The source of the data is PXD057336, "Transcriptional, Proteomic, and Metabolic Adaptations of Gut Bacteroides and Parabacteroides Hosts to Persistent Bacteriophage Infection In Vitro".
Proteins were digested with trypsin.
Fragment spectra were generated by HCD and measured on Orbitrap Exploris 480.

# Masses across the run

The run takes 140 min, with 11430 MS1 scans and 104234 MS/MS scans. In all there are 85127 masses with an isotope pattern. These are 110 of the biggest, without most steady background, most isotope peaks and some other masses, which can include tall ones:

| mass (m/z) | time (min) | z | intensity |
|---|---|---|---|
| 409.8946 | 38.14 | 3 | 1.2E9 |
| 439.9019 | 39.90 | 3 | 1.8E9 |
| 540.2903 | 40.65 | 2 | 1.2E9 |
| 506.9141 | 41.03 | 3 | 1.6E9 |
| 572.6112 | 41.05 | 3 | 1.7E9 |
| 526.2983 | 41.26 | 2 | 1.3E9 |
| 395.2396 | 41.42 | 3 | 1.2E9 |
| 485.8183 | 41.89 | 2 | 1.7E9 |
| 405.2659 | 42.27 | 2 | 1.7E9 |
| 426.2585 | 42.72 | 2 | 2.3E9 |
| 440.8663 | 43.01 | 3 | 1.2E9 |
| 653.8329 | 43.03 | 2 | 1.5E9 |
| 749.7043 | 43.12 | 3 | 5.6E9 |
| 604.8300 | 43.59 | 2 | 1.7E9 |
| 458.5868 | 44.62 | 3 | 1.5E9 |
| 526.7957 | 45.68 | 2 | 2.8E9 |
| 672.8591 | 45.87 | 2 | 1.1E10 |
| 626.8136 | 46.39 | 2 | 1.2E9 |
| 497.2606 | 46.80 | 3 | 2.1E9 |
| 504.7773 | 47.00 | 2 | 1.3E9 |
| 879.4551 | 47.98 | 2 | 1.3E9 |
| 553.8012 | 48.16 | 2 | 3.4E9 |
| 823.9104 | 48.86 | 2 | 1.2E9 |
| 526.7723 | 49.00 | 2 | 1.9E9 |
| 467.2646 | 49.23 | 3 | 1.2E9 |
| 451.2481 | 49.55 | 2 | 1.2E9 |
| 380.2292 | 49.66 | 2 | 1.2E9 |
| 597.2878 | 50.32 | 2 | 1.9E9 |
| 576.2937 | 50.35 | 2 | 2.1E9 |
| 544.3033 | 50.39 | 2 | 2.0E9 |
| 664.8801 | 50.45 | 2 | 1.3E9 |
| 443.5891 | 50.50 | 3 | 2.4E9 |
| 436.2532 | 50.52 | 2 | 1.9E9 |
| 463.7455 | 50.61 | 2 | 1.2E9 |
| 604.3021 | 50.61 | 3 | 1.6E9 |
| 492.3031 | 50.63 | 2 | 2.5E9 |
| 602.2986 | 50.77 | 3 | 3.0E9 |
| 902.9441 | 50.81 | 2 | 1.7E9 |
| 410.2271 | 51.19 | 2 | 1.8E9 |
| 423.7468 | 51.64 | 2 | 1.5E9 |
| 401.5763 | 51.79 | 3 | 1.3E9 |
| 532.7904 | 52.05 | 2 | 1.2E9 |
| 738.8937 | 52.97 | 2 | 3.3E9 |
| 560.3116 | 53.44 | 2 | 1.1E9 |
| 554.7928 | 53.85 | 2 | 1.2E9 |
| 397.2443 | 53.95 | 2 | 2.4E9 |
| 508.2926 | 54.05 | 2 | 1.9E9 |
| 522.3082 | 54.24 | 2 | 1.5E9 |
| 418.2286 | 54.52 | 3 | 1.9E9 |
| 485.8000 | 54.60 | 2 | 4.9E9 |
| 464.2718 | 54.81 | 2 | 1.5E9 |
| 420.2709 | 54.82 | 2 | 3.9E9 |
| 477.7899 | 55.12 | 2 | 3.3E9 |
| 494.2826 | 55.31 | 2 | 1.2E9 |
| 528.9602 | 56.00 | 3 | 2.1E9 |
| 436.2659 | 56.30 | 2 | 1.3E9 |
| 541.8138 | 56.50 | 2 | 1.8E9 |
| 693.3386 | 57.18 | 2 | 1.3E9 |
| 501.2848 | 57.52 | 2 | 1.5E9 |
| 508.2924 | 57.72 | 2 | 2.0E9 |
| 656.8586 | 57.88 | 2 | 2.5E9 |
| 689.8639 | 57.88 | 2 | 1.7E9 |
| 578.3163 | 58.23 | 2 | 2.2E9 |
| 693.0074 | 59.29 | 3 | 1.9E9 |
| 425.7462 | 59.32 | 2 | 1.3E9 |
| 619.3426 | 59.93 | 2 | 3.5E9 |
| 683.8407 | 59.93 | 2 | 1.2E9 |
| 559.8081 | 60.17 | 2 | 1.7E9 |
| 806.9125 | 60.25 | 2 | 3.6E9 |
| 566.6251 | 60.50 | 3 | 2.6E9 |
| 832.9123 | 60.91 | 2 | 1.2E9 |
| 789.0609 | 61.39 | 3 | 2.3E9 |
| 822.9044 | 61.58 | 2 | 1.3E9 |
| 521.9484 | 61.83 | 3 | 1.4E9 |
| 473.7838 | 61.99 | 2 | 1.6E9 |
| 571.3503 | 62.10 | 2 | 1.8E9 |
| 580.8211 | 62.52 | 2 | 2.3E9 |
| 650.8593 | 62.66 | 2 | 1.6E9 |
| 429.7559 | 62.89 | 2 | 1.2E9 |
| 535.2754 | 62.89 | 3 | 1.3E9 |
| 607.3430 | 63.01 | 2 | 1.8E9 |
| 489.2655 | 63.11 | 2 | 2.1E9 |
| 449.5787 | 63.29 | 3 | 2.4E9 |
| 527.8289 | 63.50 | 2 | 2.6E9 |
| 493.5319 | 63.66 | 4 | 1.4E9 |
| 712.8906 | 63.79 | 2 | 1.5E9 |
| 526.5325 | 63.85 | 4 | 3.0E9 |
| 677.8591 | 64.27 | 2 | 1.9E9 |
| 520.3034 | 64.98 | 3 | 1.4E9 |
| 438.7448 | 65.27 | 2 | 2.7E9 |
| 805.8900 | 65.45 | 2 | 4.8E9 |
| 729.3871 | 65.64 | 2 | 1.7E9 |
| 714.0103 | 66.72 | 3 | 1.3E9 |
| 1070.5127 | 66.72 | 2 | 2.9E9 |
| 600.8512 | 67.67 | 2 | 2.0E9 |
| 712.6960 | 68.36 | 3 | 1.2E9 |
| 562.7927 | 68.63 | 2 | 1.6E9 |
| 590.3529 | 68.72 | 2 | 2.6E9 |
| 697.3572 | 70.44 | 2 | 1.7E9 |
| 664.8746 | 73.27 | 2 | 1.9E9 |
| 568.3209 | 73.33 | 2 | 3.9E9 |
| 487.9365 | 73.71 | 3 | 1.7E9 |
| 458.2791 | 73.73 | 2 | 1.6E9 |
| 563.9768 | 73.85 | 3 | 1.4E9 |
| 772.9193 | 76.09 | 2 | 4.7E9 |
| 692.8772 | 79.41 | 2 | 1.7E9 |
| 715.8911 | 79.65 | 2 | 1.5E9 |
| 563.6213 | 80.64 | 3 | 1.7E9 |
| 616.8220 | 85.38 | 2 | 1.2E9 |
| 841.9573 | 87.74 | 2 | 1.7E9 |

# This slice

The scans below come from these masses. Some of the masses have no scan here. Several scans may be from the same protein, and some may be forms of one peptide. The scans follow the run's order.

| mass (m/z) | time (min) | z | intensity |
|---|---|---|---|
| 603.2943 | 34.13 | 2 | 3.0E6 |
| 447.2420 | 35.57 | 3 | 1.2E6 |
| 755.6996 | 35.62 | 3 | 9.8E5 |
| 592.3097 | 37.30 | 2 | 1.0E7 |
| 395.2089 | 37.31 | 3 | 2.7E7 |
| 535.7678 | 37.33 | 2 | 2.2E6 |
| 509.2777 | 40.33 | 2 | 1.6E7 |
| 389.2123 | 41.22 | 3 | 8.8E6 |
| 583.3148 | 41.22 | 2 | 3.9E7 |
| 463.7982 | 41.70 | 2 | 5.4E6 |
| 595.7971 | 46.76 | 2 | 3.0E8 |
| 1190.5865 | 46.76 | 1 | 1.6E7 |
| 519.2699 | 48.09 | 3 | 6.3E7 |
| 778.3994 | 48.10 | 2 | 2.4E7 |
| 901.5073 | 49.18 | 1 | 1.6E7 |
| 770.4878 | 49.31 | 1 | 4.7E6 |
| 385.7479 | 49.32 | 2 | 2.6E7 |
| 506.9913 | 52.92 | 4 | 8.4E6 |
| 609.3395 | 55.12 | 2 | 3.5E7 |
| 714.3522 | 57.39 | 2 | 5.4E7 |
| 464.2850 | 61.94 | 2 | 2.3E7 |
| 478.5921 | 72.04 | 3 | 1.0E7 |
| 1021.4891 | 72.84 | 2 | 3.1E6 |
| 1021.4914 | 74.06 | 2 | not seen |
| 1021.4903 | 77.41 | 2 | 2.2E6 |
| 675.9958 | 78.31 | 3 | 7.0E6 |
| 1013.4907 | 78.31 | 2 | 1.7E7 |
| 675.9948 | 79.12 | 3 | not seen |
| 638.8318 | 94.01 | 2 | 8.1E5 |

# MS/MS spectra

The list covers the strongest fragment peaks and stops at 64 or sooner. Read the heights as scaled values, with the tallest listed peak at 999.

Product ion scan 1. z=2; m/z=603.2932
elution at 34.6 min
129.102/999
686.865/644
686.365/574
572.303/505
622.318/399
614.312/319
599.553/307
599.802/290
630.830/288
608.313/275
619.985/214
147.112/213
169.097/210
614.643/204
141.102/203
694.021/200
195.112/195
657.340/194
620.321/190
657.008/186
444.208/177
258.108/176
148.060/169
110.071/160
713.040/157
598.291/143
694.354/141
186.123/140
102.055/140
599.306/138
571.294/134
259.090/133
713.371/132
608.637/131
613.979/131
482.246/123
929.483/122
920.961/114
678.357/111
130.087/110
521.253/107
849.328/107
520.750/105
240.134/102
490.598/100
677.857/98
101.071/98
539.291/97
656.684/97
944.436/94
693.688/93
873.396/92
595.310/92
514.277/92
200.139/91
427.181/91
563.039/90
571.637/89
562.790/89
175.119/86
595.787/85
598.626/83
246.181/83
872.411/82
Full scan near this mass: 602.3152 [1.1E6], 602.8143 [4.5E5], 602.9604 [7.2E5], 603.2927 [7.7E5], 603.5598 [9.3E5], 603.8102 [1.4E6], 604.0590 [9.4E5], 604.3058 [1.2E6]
Peak assignments: none
Best match: not identified

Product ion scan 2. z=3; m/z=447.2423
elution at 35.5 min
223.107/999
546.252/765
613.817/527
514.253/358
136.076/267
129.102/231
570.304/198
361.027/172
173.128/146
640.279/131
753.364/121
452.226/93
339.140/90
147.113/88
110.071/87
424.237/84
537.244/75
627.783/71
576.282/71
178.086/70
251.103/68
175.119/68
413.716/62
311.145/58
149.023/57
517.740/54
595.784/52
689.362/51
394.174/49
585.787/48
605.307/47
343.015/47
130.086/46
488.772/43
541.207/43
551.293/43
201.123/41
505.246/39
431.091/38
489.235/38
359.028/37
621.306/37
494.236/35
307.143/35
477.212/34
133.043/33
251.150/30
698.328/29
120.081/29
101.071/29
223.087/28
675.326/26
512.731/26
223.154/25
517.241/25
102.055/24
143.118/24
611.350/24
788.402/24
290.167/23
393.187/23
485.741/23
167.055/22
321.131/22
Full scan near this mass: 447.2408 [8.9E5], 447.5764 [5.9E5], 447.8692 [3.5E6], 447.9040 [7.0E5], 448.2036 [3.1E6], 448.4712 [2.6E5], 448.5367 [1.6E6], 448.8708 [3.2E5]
Peak assignments: 175.119 is y1; 488.772 is y7^2+; 570.304 is y8^2+; 613.817 is y9^2+; 201.123 is b2; 505.246 is b8^2+; 605.307 is y9-17^2+; 173.128 is a2; 101.071 is Q immonium; 102.055 is E immonium; 136.076 is Y immonium
Best match: ISYEQKPYRR
How sure: 0.98
Protein: Tryptophan synthase beta chain (trpB, A0A3E4IAD5, Bacteroides intestinalis)

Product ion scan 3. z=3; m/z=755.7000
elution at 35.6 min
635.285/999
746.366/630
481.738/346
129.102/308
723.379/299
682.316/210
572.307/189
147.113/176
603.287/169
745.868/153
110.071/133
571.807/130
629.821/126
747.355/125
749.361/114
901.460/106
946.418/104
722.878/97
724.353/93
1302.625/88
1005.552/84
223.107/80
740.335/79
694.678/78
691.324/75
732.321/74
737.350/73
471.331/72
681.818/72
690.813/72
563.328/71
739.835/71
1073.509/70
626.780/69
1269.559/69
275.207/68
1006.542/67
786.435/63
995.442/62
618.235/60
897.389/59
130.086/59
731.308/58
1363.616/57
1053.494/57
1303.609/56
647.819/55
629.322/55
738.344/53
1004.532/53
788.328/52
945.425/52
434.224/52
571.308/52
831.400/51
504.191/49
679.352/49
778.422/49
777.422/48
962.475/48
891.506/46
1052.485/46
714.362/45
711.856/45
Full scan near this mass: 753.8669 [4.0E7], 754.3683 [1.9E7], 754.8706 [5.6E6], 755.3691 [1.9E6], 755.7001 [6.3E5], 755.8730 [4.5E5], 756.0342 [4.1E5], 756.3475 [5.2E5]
Peak assignments: none
Best match: no peptide assigned

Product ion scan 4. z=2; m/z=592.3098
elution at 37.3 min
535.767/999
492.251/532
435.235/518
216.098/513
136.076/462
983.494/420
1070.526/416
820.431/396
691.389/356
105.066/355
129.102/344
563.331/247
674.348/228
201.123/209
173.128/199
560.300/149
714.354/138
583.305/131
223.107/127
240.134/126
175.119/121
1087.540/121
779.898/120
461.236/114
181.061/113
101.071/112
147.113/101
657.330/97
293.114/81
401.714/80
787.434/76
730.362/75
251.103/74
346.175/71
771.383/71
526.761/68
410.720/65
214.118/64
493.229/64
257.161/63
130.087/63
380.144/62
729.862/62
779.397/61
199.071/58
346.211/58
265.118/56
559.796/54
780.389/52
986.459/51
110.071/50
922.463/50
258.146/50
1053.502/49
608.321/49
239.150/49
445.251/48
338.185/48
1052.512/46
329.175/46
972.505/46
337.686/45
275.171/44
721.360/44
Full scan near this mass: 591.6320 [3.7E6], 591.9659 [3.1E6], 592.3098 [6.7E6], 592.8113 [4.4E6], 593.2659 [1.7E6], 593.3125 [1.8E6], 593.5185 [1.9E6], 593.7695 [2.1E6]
Compared with scan 2, the neutral mass is about 156.10 Da lighter. Recurring here: scan 2's b2 and y1. Moved by the same mass, divided by the ion's charge: scan 2's y7^2+ to 410.720 (y6^2+ here), y8^2+ to 492.251 (y7^2+ here), y9^2+ to 535.767 (y8^2+ here).
Peak assignments: 175.119 is y1; 338.185 is y2; 435.235 is y3; 563.331 is y4; 691.389 is y5; 820.431 is y6; 410.720 is y6^2+; 983.494 is y7; 492.251 is y7^2+; 1070.526 is y8; 535.767 is y8^2+; 201.123 is b2; 493.229 is b4; 337.686 is y5-17^2+; 401.714 is y6-18^2+; 1052.512 is y8-18; 1053.502 is y8-17; 526.761 is y8-18^2+; 346.175 is b3-18; 173.128 is a2; 583.305 is parent-18^2+; 223.107 is internal SY-28; 251.103 is internal SY; 257.161 is internal QK; 265.118 is internal YE-28; 293.114 is internal YE; 380.144 is internal SYE; 101.071 is Q immonium; 136.076 is Y immonium
Best match: ISYEQKPYR
How sure: 0.99
Protein: Tryptophan synthase beta chain (trpB, A0A3E4IAD5, Bacteroides intestinalis)

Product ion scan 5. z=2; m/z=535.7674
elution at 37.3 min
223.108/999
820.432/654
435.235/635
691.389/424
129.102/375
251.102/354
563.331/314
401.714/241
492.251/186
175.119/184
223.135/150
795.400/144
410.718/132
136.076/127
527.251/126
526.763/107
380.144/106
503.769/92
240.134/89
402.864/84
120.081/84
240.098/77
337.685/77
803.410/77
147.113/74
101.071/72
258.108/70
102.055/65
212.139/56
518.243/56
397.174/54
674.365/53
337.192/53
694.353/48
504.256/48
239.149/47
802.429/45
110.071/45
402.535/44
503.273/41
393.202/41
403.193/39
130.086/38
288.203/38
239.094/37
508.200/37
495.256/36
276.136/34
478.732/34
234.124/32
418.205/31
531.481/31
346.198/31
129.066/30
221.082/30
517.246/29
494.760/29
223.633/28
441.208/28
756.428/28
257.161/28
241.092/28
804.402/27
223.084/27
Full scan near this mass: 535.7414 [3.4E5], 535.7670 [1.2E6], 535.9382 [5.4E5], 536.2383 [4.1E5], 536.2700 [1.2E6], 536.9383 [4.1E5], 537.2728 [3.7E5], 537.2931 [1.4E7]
Relative to scan 4, this peptide measures about 113.08 Da lighter. The two peak together, so the shorter may have broken off the longer in the ion source. Recurring here: that scan's y1, y3, y4, y5, y6, y6^2+ and y7^2+. Shifted by that mass: that scan's b4 to 380.144 (b3 here).
Peak assignments: 175.119 is y1; 435.235 is y3; 563.331 is y4; 691.389 is y5; 346.198 is y5^2+; 820.432 is y6; 410.718 is y6^2+; 492.251 is y7^2+; 251.102 is b2; 380.144 is b3; 508.200 is b4; 418.205 is y3-17; 674.365 is y5-17; 337.685 is y5-17^2+; 803.410 is y6-17; 401.714 is y6-18^2+; 223.108 is a2; 526.763 is parent-18^2+; 527.251 is parent-17^2+; 240.098 is internal EQ-18; 257.161 is internal QK; 258.108 is internal EQ; 101.071 is Q immonium; 102.055 is E immonium; 136.076 is Y immonium
Best match: SYEQKPYR
How sure: 0.99
Protein: Tryptophan synthase beta chain (trpB, A0A3E4IAD5, Bacteroides intestinalis)

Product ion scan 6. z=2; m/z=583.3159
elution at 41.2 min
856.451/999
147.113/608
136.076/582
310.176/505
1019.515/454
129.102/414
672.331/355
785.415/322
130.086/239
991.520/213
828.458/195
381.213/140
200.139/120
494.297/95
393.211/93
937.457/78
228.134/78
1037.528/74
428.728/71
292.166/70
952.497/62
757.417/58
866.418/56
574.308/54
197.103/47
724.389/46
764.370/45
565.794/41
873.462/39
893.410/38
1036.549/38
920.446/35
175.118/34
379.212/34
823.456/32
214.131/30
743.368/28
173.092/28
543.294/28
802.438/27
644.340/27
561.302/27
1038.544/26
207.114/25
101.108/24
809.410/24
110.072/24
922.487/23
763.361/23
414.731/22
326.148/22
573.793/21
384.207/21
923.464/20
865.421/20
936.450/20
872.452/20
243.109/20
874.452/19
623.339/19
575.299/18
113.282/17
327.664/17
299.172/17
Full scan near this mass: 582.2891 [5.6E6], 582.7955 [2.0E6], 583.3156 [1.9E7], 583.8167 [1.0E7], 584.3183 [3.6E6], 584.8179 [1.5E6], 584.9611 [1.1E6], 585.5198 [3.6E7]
Peak assignments: 147.113 is y1; 310.176 is y2; 381.213 is y3; 494.297 is y4; 623.339 is y5; 724.389 is y6; 823.456 is y7; 952.497 is y8; 214.131 is b2; 543.294 is b5; 672.331 is b6; 785.415 is b7; 393.211 is b7^2+; 856.451 is b8; 428.728 is b8^2+; 1019.515 is b9; 129.102 is y1-18; 130.086 is y1-17; 292.166 is y2-18; 197.103 is b2-17; 326.148 is b3-17; 327.664 is b6-18^2+; 384.207 is b7-18^2+; 644.340 is a6; 757.417 is a7; 828.458 is a8; 991.520 is a9; 574.308 is parent-18^2+; 101.108 is K immonium; 136.076 is Y immonium
Best match: GREVTELAYK
How sure: 0.99
Protein: Holliday junction branch migration complex subunit RuvB (ruvB, Q8A2M0, Bacteroides thetaiotaomicron)

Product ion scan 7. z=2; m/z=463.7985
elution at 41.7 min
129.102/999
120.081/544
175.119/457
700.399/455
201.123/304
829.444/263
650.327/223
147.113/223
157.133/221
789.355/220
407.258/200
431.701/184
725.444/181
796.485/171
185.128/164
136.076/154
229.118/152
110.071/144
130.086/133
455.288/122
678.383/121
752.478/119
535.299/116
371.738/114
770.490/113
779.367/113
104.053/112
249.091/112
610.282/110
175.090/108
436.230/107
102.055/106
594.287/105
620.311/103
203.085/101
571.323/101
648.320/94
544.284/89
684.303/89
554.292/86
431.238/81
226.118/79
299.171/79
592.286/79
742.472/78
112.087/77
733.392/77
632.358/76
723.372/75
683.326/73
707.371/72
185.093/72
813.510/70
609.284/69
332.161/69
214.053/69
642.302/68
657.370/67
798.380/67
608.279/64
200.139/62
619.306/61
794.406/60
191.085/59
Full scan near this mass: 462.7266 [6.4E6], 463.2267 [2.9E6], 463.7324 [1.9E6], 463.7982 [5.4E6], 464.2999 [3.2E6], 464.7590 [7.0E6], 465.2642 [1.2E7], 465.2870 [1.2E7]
Peak assignments: 175.119 is y1; 742.472 is y6; 371.738 is y6^2+; 813.510 is y7; 407.258 is y7^2+; 185.128 is b2; 299.171 is b3; 752.478 is b7; 725.444 is y6-17; 796.485 is y7-17; 157.133 is a2; 455.288 is parent-17^2+; 112.087 is R-17 immonium
Best match: IANALLRR
How sure: 0.95
Protein: Holliday junction branch migration complex subunit RuvB (ruvB, Q8A2M0, Bacteroides thetaiotaomicron)
Another precursor seems to contribute: M[Oxidation]EDVNFR [z=2] - 436.230 is y3; 535.299 is y4; 650.327 is y5; 779.367 is y6

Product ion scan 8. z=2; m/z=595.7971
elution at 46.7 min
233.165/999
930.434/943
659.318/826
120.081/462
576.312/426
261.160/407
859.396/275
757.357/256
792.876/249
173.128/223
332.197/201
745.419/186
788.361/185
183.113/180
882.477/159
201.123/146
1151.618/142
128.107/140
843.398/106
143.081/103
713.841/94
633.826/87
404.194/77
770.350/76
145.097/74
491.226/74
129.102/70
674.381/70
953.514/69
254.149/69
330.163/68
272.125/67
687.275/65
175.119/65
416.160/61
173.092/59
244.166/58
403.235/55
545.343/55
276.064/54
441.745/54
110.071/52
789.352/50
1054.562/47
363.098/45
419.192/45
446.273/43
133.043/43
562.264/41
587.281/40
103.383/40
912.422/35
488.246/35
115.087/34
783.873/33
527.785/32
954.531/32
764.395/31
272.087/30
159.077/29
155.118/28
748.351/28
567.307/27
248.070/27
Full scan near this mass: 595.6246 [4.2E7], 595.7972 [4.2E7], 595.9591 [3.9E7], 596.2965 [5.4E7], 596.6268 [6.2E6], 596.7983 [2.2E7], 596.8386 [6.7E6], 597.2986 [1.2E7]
Peak assignments: 244.166 is y2; 404.194 is y3; 491.226 is y4; 562.264 is y5; 659.318 is y6; 330.163 is y6^2+; 788.361 is y7; 859.396 is y8; 930.434 is y9; 261.160 is b2; 332.197 is b3; 403.235 is b4; 129.102 is y1-18; 770.350 is y7-18; 912.422 is y9-18; 233.165 is a2; 587.281 is parent-17^2+; 115.087 is internal AA-28; 143.081 is internal AA; 159.077 is internal AS; 248.070 is internal SC[Carbamidomethyl]; 272.125 is internal AAE; 416.160 is internal PASC[Carbamidomethyl]; 120.081 is F immonium; 133.043 is C(cam) immonium
Best match: FIAAEPASC[Carbamidomethyl]PK
How sure: 0.99
Protein: Tryptophan synthase beta chain (trpB, A0A3E4IAD5, Bacteroides intestinalis)
Another precursor seems to contribute: VTASC[Carbamidomethyl]DPTAHAEVSAIR [z=3] - 175.119 is y1; 201.123 is b2; 446.273 is y4; 545.343 is y5; 674.381 is y6; 745.419 is y7; 882.477 is y8; 953.514 is y9; 1054.562 is y10; 1151.618 is y11

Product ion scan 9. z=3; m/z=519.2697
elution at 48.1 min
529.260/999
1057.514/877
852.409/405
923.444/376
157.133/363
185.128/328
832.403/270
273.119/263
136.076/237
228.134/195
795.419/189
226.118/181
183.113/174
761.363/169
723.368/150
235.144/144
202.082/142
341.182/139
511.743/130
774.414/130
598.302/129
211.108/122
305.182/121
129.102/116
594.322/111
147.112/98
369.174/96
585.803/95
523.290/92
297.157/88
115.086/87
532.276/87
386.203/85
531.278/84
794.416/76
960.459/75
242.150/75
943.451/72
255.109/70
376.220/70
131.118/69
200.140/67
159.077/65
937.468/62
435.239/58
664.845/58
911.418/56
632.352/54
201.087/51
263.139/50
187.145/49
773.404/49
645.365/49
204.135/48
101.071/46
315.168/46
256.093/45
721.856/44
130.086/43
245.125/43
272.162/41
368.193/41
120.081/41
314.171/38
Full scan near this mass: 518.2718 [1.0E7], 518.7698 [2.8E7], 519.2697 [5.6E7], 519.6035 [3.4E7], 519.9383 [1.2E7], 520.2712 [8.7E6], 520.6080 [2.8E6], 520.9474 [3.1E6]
Peak assignments: 147.112 is y1; 435.239 is y3; 598.302 is y4; 761.363 is y5; 832.403 is y6; 960.459 is y7; 1057.514 is y8; 529.260 is y8^2+; 585.803 is y9^2+; 721.856 is y12^2+; 228.134 is b2; 315.168 is b3; 386.203 is b4; 129.102 is y1-18; 130.086 is y1-17; 211.108 is b2-17; 297.157 is b3-18; 368.193 is b4-18; 369.174 is b4-17; 200.140 is a2; 159.077 is internal SA; 202.082 is internal NS; 226.118 is internal PQ; 255.109 is internal NSA-18; 272.162 is internal SAI; 273.119 is internal NSA; 101.071 is Q immonium; 136.076 is Y immonium
Best match: LNSAIPQAYYC[Carbamidomethyl]KK
How sure: 0.99
Protein: Tryptophan synthase beta chain (trpB, A0A3E4IAD5, Bacteroides intestinalis)
Another precursor seems to contribute: IAEEAFATGK [z=2] - 185.128 is b2; 204.135 is y2; 305.182 is y3; 314.171 is b3; 376.220 is y4; 523.290 is y5; 594.322 is y6; 723.368 is y7; 852.409 is y8; 923.444 is y9

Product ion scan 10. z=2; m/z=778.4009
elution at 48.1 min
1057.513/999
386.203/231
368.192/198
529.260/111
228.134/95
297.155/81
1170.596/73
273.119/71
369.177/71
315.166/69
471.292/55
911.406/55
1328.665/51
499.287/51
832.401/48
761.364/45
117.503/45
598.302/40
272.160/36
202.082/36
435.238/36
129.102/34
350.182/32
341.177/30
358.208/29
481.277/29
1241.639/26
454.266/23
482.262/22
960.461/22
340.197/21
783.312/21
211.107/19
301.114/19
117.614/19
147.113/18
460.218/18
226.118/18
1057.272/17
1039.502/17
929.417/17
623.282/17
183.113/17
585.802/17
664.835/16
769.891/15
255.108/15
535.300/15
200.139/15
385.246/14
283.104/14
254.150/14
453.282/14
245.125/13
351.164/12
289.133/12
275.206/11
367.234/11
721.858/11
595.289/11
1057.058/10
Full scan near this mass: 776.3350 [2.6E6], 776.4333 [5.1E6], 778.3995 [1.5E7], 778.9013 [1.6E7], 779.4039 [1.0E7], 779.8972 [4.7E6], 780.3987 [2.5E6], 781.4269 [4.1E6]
The same neutral mass as scan 9, at another charge and at about the same time. The peaks in common include that scan's y4, y5, y6, y7, y8, y8^2+, y9^2+ and y12^2+.
Peak assignments: 147.113 is y1; 275.206 is y2; 435.238 is y3; 598.302 is y4; 761.364 is y5; 832.401 is y6; 960.461 is y7; 1057.513 is y8; 529.260 is y8^2+; 1170.596 is y9; 585.802 is y9^2+; 1241.639 is y10; 1328.665 is y11; 664.835 is y11^2+; 721.858 is y12^2+; 228.134 is b2; 315.166 is b3; 386.203 is b4; 499.287 is b5; 129.102 is y1-18; 211.107 is b2-17; 297.155 is b3-18; 368.192 is b4-18; 369.177 is b4-17; 481.277 is b5-18; 482.262 is b5-17; 200.139 is a2; 358.208 is a4; 471.292 is a5; 769.891 is parent-17^2+; 202.082 is internal NS; 226.118 is internal PQ; 254.150 is internal SAI-18; 255.108 is internal NSA-18; 272.160 is internal SAI; 273.119 is internal NSA; 289.133 is internal C[Carbamidomethyl]K; 460.218 is internal PQAY; 623.282 is internal PQAYY; 783.312 is internal PQAYYC[Carbamidomethyl]
Best match: LNSAIPQAYYC[Carbamidomethyl]KK
How sure: 0.99
Protein: Tryptophan synthase beta chain (trpB, A0A3E4IAD5, Bacteroides intestinalis)

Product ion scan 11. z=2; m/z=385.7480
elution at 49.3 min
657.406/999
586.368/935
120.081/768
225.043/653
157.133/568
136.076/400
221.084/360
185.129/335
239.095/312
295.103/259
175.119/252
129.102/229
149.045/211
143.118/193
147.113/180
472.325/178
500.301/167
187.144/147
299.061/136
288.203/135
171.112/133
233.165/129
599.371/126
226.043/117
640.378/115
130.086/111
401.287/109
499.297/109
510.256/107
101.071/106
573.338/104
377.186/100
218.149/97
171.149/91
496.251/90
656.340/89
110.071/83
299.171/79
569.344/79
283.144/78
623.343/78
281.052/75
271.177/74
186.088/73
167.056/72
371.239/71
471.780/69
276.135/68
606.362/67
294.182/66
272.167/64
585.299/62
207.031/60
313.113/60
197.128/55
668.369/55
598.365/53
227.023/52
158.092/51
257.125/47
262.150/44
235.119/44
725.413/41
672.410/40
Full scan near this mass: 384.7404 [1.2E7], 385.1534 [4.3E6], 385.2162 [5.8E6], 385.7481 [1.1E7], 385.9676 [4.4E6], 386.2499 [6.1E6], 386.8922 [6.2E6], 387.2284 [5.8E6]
Compared with scan 7, the neutral mass is about 156.10 Da lighter. The peaks in common include that scan's b2, b3 and y1. Shifted by that mass: that scan's y6 to 586.368 (y5 here), y7 to 657.406 (y6 here).
Peak assignments: 175.119 is y1; 288.203 is y2; 401.287 is y3; 472.325 is y4; 586.368 is y5; 657.406 is y6; 185.129 is b2; 299.171 is b3; 158.092 is y1-17; 569.344 is y5-17; 640.378 is y6-17; 157.133 is a2; 271.177 is a3; 257.125 is internal ANA
Best match: IANALLR
How sure: 0.98
Protein: Holliday junction branch migration complex subunit RuvB (ruvB, Q8A2M0, Bacteroides thetaiotaomicron)

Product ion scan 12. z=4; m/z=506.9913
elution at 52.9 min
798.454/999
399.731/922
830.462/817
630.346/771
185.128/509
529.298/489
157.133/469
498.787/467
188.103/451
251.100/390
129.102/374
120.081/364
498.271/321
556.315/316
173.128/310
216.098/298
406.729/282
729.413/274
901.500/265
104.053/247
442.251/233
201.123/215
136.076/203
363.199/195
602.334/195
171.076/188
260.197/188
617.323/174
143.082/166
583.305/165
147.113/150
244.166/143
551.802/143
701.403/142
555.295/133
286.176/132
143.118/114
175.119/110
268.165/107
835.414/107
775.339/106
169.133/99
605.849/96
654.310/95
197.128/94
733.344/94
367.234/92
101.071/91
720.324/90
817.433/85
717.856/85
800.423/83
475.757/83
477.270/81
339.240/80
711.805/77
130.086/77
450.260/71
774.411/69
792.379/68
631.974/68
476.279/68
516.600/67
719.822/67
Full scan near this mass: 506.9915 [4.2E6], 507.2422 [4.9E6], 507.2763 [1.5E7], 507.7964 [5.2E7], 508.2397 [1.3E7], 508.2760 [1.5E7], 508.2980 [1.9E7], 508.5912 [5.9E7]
Peak assignments: 175.119 is y1; 363.199 is y3; 476.279 is y4; 551.802 is y9^2+; 631.974 is y15^3+; 775.339 is b12^2+; 101.071 is Q immonium; 104.053 is M immonium; 120.081 is F immonium
Best match: MEREDFDIRDNQLTSR
How sure: 0.90
Protein: a variant or close relative of Holliday junction branch migration complex subunit RuvB (ruvB, Q8A2M0, Bacteroides thetaiotaomicron)
Another precursor seems to contribute: LATVTPGDLK [z=2] - 147.113 is y1; 185.128 is b2; 260.197 is y2; 286.176 is b3; 529.298 is y5; 630.346 is y6; 729.413 is y7; 830.462 is y8; 901.500 is y9

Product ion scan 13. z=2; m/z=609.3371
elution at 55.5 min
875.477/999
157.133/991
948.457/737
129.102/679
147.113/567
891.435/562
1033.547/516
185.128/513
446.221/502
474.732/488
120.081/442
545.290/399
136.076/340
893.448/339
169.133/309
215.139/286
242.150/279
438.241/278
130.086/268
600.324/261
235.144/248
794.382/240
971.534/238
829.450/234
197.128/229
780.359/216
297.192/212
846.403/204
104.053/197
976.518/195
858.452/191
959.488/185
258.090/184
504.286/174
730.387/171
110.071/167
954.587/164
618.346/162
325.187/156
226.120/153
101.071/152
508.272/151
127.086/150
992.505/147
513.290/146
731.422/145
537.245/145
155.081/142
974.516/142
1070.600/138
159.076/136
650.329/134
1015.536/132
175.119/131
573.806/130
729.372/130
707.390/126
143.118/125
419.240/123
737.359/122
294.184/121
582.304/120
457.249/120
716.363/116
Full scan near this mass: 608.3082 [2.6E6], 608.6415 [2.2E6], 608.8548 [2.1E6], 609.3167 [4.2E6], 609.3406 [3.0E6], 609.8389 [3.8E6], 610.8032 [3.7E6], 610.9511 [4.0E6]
Peak assignments: 147.113 is y1; 294.184 is y2; 457.249 is y3; 707.390 is y5; 875.477 is y7; 438.241 is y7^2+; 976.518 is y8; 1033.547 is y9; 185.128 is b2; 242.150 is b3; 129.102 is y1-18; 130.086 is y1-17; 858.452 is y7-17; 1015.536 is y9-18; 508.272 is y9-18^2+; 325.187 is b4-18; 157.133 is a2; 159.076 is internal GT; 419.240 is internal PAHI; 582.304 is internal PAHIY; 729.372 is internal PAHIYF; 110.071 is H immonium; 120.081 is F immonium; 136.076 is Y immonium
Best match: ALGTPAHIYFK
How sure: 0.99
Protein: Tryptophan synthase beta chain (trpB, A0A3E4IAD5, Bacteroides intestinalis)
Another precursor seems to contribute: VGIGPGSIC[Carbamidomethyl]TTR [z=2] - 175.119 is y1; 537.245 is y4; 650.329 is y5; 737.359 is y6; 794.382 is y7; 891.435 is y8; 948.457 is y9

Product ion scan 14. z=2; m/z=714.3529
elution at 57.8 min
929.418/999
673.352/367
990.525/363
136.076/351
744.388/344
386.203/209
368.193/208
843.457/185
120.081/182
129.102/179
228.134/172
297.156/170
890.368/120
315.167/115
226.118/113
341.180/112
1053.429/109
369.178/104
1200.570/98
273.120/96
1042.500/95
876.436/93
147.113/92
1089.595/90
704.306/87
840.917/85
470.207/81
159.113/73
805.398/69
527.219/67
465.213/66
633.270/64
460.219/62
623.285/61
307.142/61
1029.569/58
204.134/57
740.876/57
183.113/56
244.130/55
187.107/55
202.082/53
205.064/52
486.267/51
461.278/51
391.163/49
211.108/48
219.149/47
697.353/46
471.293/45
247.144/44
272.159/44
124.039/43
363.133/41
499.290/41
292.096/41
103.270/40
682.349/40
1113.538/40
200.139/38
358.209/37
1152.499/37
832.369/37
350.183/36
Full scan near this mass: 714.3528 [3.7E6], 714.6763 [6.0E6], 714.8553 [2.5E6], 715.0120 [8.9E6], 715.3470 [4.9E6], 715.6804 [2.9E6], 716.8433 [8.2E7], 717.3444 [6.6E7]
Relative to scan 10, this peptide measures about 128.10 Da lighter. Shared peaks include scan 10's b2, b3, b4, b5 and y1. Moved by the same mass: scan 10's y3 to 307.142 (y2 here), y4 to 470.207 (y3 here), y5 to 633.270 (y4 here), y6 to 704.306 (y5 here), y7 to 832.369 (y6 here).
Peak assignments: 147.113 is y1; 307.142 is y2; 470.207 is y3; 633.270 is y4; 704.306 is y5; 832.369 is y6; 929.418 is y7; 465.213 is y7^2+; 1042.500 is y8; 1113.538 is y9; 1200.570 is y10; 228.134 is b2; 315.167 is b3; 386.203 is b4; 499.290 is b5; 129.102 is y1-18; 211.108 is b2-17; 297.156 is b3-18; 368.193 is b4-18; 369.178 is b4-17; 200.139 is a2; 358.209 is a4; 471.293 is a5; 202.082 is internal NS; 226.118 is internal PQ; 272.159 is internal SAI; 273.120 is internal NSA; 460.219 is internal PQAY; 623.285 is internal PQAYY; 136.076 is Y immonium
Best match: LNSAIPQAYYC[Carbamidomethyl]K
How sure: 0.99
Protein: Tryptophan synthase beta chain (trpB, A0A3E4IAD5, Bacteroides intestinalis)
Another precursor seems to contribute: VSGM[Oxidation]AAEGGNYVFVAPDKEGK [z=3] - 187.107 is b2; 204.134 is y2; 244.130 is b3; 391.163 is b4; 673.352 is y6; 744.388 is y7; 843.457 is y8; 890.368 is b10; 990.525 is y9; 1053.429 is b11; 1089.595 is y10; 1152.499 is b12

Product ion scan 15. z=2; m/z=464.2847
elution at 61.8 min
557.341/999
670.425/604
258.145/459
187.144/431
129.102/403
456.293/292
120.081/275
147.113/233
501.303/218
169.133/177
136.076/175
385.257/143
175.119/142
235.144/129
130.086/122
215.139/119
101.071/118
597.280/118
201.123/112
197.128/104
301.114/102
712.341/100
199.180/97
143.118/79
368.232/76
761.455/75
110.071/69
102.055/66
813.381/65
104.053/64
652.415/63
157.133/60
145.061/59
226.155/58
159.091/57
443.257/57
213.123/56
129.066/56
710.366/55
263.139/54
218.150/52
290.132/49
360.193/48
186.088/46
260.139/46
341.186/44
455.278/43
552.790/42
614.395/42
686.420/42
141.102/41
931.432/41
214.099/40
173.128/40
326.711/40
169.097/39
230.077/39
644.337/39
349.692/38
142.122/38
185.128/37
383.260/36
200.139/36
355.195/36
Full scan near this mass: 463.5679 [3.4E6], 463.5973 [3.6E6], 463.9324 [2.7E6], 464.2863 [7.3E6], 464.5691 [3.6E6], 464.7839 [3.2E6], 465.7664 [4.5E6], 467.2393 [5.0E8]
Peak assignments: 175.119 is y1; 385.257 is y3; 456.293 is y4; 557.341 is y5; 670.425 is y6; 145.061 is b2; 258.145 is b3; 368.232 is y3-17; 652.415 is y6-18; 326.711 is y6-18^2+; 455.278 is parent-18^2+
Best match: SGLLTAPLR
How sure: 0.99
Protein: Holliday junction branch migration complex subunit RuvB (ruvB, Q8A2M0, Bacteroides thetaiotaomicron)

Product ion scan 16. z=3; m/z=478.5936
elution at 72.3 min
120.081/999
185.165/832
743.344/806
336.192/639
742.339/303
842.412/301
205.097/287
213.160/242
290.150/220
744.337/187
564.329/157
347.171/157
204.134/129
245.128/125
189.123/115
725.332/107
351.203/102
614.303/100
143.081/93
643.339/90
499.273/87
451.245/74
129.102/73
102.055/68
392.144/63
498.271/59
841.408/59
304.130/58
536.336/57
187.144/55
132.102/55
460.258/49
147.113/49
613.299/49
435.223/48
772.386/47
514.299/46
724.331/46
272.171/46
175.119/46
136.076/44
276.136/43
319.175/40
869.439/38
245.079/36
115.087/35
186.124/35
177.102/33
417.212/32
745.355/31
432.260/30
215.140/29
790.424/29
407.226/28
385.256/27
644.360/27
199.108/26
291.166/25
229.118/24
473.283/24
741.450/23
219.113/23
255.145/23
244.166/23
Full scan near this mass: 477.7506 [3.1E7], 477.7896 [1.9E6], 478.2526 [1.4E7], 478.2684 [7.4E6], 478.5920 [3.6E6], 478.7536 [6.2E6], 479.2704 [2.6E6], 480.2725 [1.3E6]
Peak assignments: 175.119 is y1; 272.171 is y2; 385.256 is y3; 514.299 is y4; 643.339 is y5; 772.386 is y6; 869.439 is y7; 435.223 is y7^2+; 451.245 is b3; 564.329 is b4; 790.424 is b6; 255.145 is y2-17; 644.360 is b5-17; 536.336 is a4; 102.055 is E immonium; 120.081 is F immonium
Best match: RFFLPEEEIPR with an M+1 precursor
How sure: 0.98
Protein: Tryptophan synthase beta chain (trpB, A0A3E4IAD5, Bacteroides intestinalis)

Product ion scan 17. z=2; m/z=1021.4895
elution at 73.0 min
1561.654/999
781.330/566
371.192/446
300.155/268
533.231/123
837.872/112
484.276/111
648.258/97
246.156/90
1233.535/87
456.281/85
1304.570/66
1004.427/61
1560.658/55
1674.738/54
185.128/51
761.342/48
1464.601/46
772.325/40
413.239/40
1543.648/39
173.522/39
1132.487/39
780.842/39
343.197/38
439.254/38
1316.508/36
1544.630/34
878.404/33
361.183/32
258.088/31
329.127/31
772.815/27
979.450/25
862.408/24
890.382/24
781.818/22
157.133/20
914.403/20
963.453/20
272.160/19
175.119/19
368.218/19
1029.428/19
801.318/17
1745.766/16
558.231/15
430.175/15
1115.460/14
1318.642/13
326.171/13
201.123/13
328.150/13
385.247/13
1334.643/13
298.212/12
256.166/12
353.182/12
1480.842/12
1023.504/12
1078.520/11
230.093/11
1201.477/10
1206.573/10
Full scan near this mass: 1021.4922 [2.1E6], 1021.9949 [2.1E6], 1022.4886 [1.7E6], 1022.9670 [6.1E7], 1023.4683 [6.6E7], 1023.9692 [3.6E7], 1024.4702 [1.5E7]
Peak assignments: 175.119 is y1; 878.404 is y8; 979.450 is y9; 1078.520 is y10; 1206.573 is y11; 1334.643 is y13; 201.123 is b2
Best match: SIMQTFGAQVTPSPSM[Oxidation]STR
How sure: 0.90
Protein: Tryptophan synthase beta chain (trpB, A0A3E4IAD5, Bacteroides intestinalis)

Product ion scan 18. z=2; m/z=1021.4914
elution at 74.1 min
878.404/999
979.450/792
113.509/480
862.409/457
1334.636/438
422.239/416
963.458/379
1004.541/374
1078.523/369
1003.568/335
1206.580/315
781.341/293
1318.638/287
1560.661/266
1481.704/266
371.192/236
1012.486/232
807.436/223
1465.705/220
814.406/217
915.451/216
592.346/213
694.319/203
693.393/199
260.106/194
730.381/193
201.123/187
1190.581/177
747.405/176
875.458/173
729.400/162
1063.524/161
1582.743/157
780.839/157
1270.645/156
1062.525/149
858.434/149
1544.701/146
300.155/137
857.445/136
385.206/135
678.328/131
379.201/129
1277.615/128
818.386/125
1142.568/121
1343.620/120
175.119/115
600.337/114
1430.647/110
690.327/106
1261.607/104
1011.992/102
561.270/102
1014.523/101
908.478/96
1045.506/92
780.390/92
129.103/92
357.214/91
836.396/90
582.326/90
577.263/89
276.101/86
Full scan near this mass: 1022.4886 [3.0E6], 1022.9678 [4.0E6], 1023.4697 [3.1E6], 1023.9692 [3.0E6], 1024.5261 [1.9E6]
Same precursor as scan 17. Recurring here: that scan's b2, y1, y8, y9, y10, y11 and y13.
Peak assignments: 175.119 is y1; 694.319 is y6; 878.404 is y8; 979.450 is y9; 1078.523 is y10; 1206.580 is y11; 1277.615 is y12; 1334.636 is y13; 1481.704 is y14; 1582.743 is y15; 201.123 is b2; 561.270 is b5; 836.396 is b8; 1063.524 is b10; 814.406 is y8-64; 915.451 is y9-64; 1014.523 is y10-64; 1270.645 is y13-64; 690.327 is b6-18; 818.386 is b8-18; 1045.506 is b10-18; 1012.486 is parent-18^2+; 385.206 is internal VTPS
Best match: SIMQTFGAQVTPSPSM[Oxidation]STR
How sure: 0.99
Protein: Tryptophan synthase beta chain (trpB, A0A3E4IAD5, Bacteroides intestinalis)

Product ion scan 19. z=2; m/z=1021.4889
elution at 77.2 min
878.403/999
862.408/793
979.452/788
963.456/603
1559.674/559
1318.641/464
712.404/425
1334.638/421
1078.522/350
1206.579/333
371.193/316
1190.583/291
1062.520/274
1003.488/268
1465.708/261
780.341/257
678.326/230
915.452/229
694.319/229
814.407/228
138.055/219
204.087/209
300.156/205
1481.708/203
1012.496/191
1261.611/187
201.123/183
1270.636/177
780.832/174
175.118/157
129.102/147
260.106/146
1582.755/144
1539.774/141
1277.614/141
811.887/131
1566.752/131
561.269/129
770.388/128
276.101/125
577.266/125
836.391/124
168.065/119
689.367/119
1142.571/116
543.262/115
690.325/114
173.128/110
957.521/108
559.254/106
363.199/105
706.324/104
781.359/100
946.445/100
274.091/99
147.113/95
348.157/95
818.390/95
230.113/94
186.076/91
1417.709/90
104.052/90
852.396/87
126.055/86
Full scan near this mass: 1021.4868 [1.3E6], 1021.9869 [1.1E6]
The same precursor as scan 17, but 4 min later. Shared peaks include scan 17's b2, y1, y8, y9, y10, y11 and y13.
Peak assignments: 175.118 is y1; 363.199 is y3; 694.319 is y6; 781.359 is y7; 878.403 is y8; 979.452 is y9; 1078.522 is y10; 1206.579 is y11; 1277.614 is y12; 1334.638 is y13; 1481.708 is y14; 1582.755 is y15; 201.123 is b2; 561.269 is b5; 836.391 is b8; 814.407 is y8-64; 915.452 is y9-64; 1270.636 is y13-64; 1417.709 is y14-64; 543.262 is b5-18; 690.325 is b6-18; 818.390 is b8-18; 946.445 is b9-18; 173.128 is a2; 104.052 is M immonium
Best match: SIMQTFGAQVTPSPSM[Oxidation]STR
How sure: 0.85
Could also be: SIM[Oxidation]QTFGAQVTPSPSMSTR (confidence 0.15)
The site of the modification is ambiguous.
Protein: Tryptophan synthase beta chain (trpB, A0A3E4IAD5, Bacteroides intestinalis)

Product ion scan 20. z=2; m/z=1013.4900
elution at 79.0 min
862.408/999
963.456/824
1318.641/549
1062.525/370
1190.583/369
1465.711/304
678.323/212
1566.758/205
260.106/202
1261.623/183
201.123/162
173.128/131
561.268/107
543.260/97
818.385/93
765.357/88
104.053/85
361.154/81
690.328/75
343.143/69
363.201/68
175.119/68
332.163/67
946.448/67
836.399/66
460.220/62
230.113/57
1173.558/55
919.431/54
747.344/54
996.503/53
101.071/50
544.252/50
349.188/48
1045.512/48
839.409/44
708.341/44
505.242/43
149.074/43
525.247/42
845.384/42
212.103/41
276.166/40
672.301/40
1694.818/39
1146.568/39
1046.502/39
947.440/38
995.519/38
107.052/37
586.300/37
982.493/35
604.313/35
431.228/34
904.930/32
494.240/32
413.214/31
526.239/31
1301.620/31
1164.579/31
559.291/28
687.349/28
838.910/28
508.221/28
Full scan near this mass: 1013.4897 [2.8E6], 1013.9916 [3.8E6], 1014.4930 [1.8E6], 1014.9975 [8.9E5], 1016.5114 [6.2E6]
Relative to scan 19, this peptide measures about 16.00 Da lighter. The peaks in common include scan 19's b2, b5, b8, y1 and y3. Moved by the same mass: that scan's y6 to 678.323, y8 to 862.408, y9 to 963.456, y10 to 1062.525, y11 to 1190.583.
Peak assignments: 175.119 is y1; 276.166 is y2; 363.201 is y3; 494.240 is y4; 678.323 is y6; 862.408 is y8; 963.456 is y9; 1062.525 is y10; 1190.583 is y11; 1318.641 is y13; 1465.711 is y14; 1566.758 is y15; 1694.818 is y16; 201.123 is b2; 332.163 is b3; 460.220 is b4; 561.268 is b5; 708.341 is b6; 765.357 is b7; 836.399 is b8; 1164.579 is b11; 1261.623 is b12; 845.384 is y8-17; 1173.558 is y11-17; 1301.620 is y13-17; 838.910 is y16-18^2+; 543.260 is b5-18; 690.328 is b6-18; 747.344 is b7-18; 818.385 is b8-18; 946.448 is b9-18; 1045.512 is b10-18; 1046.502 is b10-17; 1146.568 is b11-18; 173.128 is a2; 212.103 is internal QT-18; 230.113 is internal QT; 260.106 is internal MQ; 343.143 is internal MQT-18; 361.154 is internal MQT; 508.221 is internal MQTF; 101.071 is Q immonium; 104.053 is M immonium; 839.409 is y16-18^2+ M+1
Best match: SIMQTFGAQVTPSPSMSTR
How sure: 0.99
Protein: Tryptophan synthase beta chain (trpB, A0A3E4IAD5, Bacteroides intestinalis)

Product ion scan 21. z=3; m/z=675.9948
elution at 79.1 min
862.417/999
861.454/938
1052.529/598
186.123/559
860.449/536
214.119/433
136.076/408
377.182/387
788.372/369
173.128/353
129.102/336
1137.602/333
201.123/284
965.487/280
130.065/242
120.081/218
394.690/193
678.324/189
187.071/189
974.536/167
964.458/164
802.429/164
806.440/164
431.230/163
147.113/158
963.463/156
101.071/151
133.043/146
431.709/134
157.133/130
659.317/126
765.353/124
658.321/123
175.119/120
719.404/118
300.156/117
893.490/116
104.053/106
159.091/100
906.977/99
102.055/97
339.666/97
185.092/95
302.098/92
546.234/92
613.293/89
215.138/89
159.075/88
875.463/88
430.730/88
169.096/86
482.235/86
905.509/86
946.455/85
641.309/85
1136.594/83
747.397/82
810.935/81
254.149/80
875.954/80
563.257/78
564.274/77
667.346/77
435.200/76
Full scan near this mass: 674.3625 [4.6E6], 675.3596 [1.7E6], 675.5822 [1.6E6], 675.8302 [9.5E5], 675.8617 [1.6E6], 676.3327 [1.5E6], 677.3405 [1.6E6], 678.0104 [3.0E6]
Same neutral mass as scan 20, in a different charge state and at about the same time. The peaks in common include scan 20's b2, b7, y1, y6, y8 and y9.
Peak assignments: 175.119 is y1; 678.324 is y6; 339.666 is y6^2+; 862.417 is y8; 431.709 is y8^2+; 963.463 is y9; 482.235 is y9^2+; 201.123 is b2; 765.353 is b7; 964.458 is b9; 563.257 is y5-18; 946.455 is b9-18; 173.128 is a2; 377.182 is internal QTF; 101.071 is Q immonium; 104.053 is M immonium; 120.081 is F immonium
Best match: SIMQTFGAQVTPSPSMSTR
How sure: 0.90
Protein: Tryptophan synthase beta chain (trpB, A0A3E4IAD5, Bacteroides intestinalis)

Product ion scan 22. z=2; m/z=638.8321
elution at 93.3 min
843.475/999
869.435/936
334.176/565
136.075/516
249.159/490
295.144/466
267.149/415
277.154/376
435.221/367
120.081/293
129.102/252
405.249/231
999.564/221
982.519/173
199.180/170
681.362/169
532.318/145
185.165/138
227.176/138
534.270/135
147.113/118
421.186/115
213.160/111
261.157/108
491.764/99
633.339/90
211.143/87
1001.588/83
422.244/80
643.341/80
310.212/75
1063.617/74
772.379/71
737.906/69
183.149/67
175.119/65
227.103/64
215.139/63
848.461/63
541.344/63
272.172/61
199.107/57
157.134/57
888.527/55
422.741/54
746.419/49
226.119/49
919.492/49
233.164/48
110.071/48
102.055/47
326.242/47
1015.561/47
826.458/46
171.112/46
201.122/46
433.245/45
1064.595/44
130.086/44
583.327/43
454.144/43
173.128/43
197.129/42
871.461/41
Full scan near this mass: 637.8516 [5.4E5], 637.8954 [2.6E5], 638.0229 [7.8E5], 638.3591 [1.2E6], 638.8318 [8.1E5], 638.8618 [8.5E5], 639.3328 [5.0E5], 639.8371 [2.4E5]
Peak assignments: 175.119 is y1; 272.172 is y2; 643.341 is y5; 772.379 is y6; 869.435 is y7; 435.221 is y7^2+; 982.519 is y8; 491.764 is y8^2+; 295.144 is b2; 267.149 is a2; 102.055 is E immonium; 120.081 is F immonium
Best match: FFLPEEEIPR
How sure: 0.99
Protein: Tryptophan synthase beta chain (trpB, A0A3E4IAD5, Bacteroides intestinalis)
Another precursor seems to contribute: YLGVPLVLC[Carbamidomethyl]NK [z=2] - 147.113 is y1; 261.157 is y2; 277.154 is b2; 334.176 is b3; 421.186 is y3; 433.245 is b4; 534.270 is y4; 633.339 is y5; 746.419 is y6; 843.475 is y7; 999.564 is y9; 1015.561 is b9

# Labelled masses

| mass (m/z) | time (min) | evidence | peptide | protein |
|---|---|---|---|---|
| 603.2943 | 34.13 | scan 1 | unassigned | - |
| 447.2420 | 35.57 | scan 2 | ISYEQKPYRR | trpB |
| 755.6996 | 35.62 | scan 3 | unassigned | - |
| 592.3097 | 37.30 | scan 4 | ISYEQKPYR | trpB |
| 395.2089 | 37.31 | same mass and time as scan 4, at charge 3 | ISYEQKPYR | trpB |
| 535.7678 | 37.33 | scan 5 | SYEQKPYR | trpB |
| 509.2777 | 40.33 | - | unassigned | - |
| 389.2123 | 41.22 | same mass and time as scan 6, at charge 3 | GREVTELAYK | ruvB |
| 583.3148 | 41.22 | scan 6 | GREVTELAYK | ruvB |
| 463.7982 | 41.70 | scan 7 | IANALLRR | ruvB |
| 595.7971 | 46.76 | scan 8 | FIAAEPASC[Carbamidomethyl]PK | trpB |
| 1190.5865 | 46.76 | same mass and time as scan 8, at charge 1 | FIAAEPASC[Carbamidomethyl]PK | trpB |
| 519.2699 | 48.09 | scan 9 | LNSAIPQAYYC[Carbamidomethyl]KK | trpB |
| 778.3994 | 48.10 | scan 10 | LNSAIPQAYYC[Carbamidomethyl]KK | trpB |
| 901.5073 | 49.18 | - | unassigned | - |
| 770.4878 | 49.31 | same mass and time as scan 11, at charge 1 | IANALLR | ruvB |
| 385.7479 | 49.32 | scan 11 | IANALLR | ruvB |
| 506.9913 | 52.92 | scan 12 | MEREDFDIRDNQLTSR | a variant or close relative of ruvB |
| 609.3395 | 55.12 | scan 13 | ALGTPAHIYFK | trpB |
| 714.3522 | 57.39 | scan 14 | LNSAIPQAYYC[Carbamidomethyl]K | trpB |
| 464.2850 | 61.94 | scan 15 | SGLLTAPLR | ruvB |
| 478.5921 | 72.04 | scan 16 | RFFLPEEEIPR with an M+1 precursor | trpB |
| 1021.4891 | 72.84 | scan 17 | SIMQTFGAQVTPSPSM[Oxidation]STR | trpB |
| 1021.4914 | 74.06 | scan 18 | SIMQTFGAQVTPSPSM[Oxidation]STR | trpB |
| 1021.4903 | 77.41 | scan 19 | SIMQTFGAQVTPSPSM[Oxidation]STR (site uncertain) | trpB |
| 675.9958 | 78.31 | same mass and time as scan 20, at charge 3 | SIMQTFGAQVTPSPSMSTR | trpB |
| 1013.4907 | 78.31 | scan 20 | SIMQTFGAQVTPSPSMSTR | trpB |
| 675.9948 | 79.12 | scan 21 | SIMQTFGAQVTPSPSMSTR | trpB |
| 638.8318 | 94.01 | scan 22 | FFLPEEEIPR | trpB |

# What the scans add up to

- Scans 2, 4, 5, 8, 9, 10, 13, 14, 16, 17, 18, 19, 20, 21 and 22: 10 peptides of Tryptophan synthase beta chain (trpB, A0A3E4IAD5, Bacteroides intestinalis). These scans cover residues 7-17, 94-104, 116-128, 165-193 and 292-302 of its 455 residues.
- Scans 6, 7, 11, 12 and 15: 5 peptides of Holliday junction branch migration complex subunit RuvB (ruvB, Q8A2M0, Bacteroides thetaiotaomicron) or of its close relatives.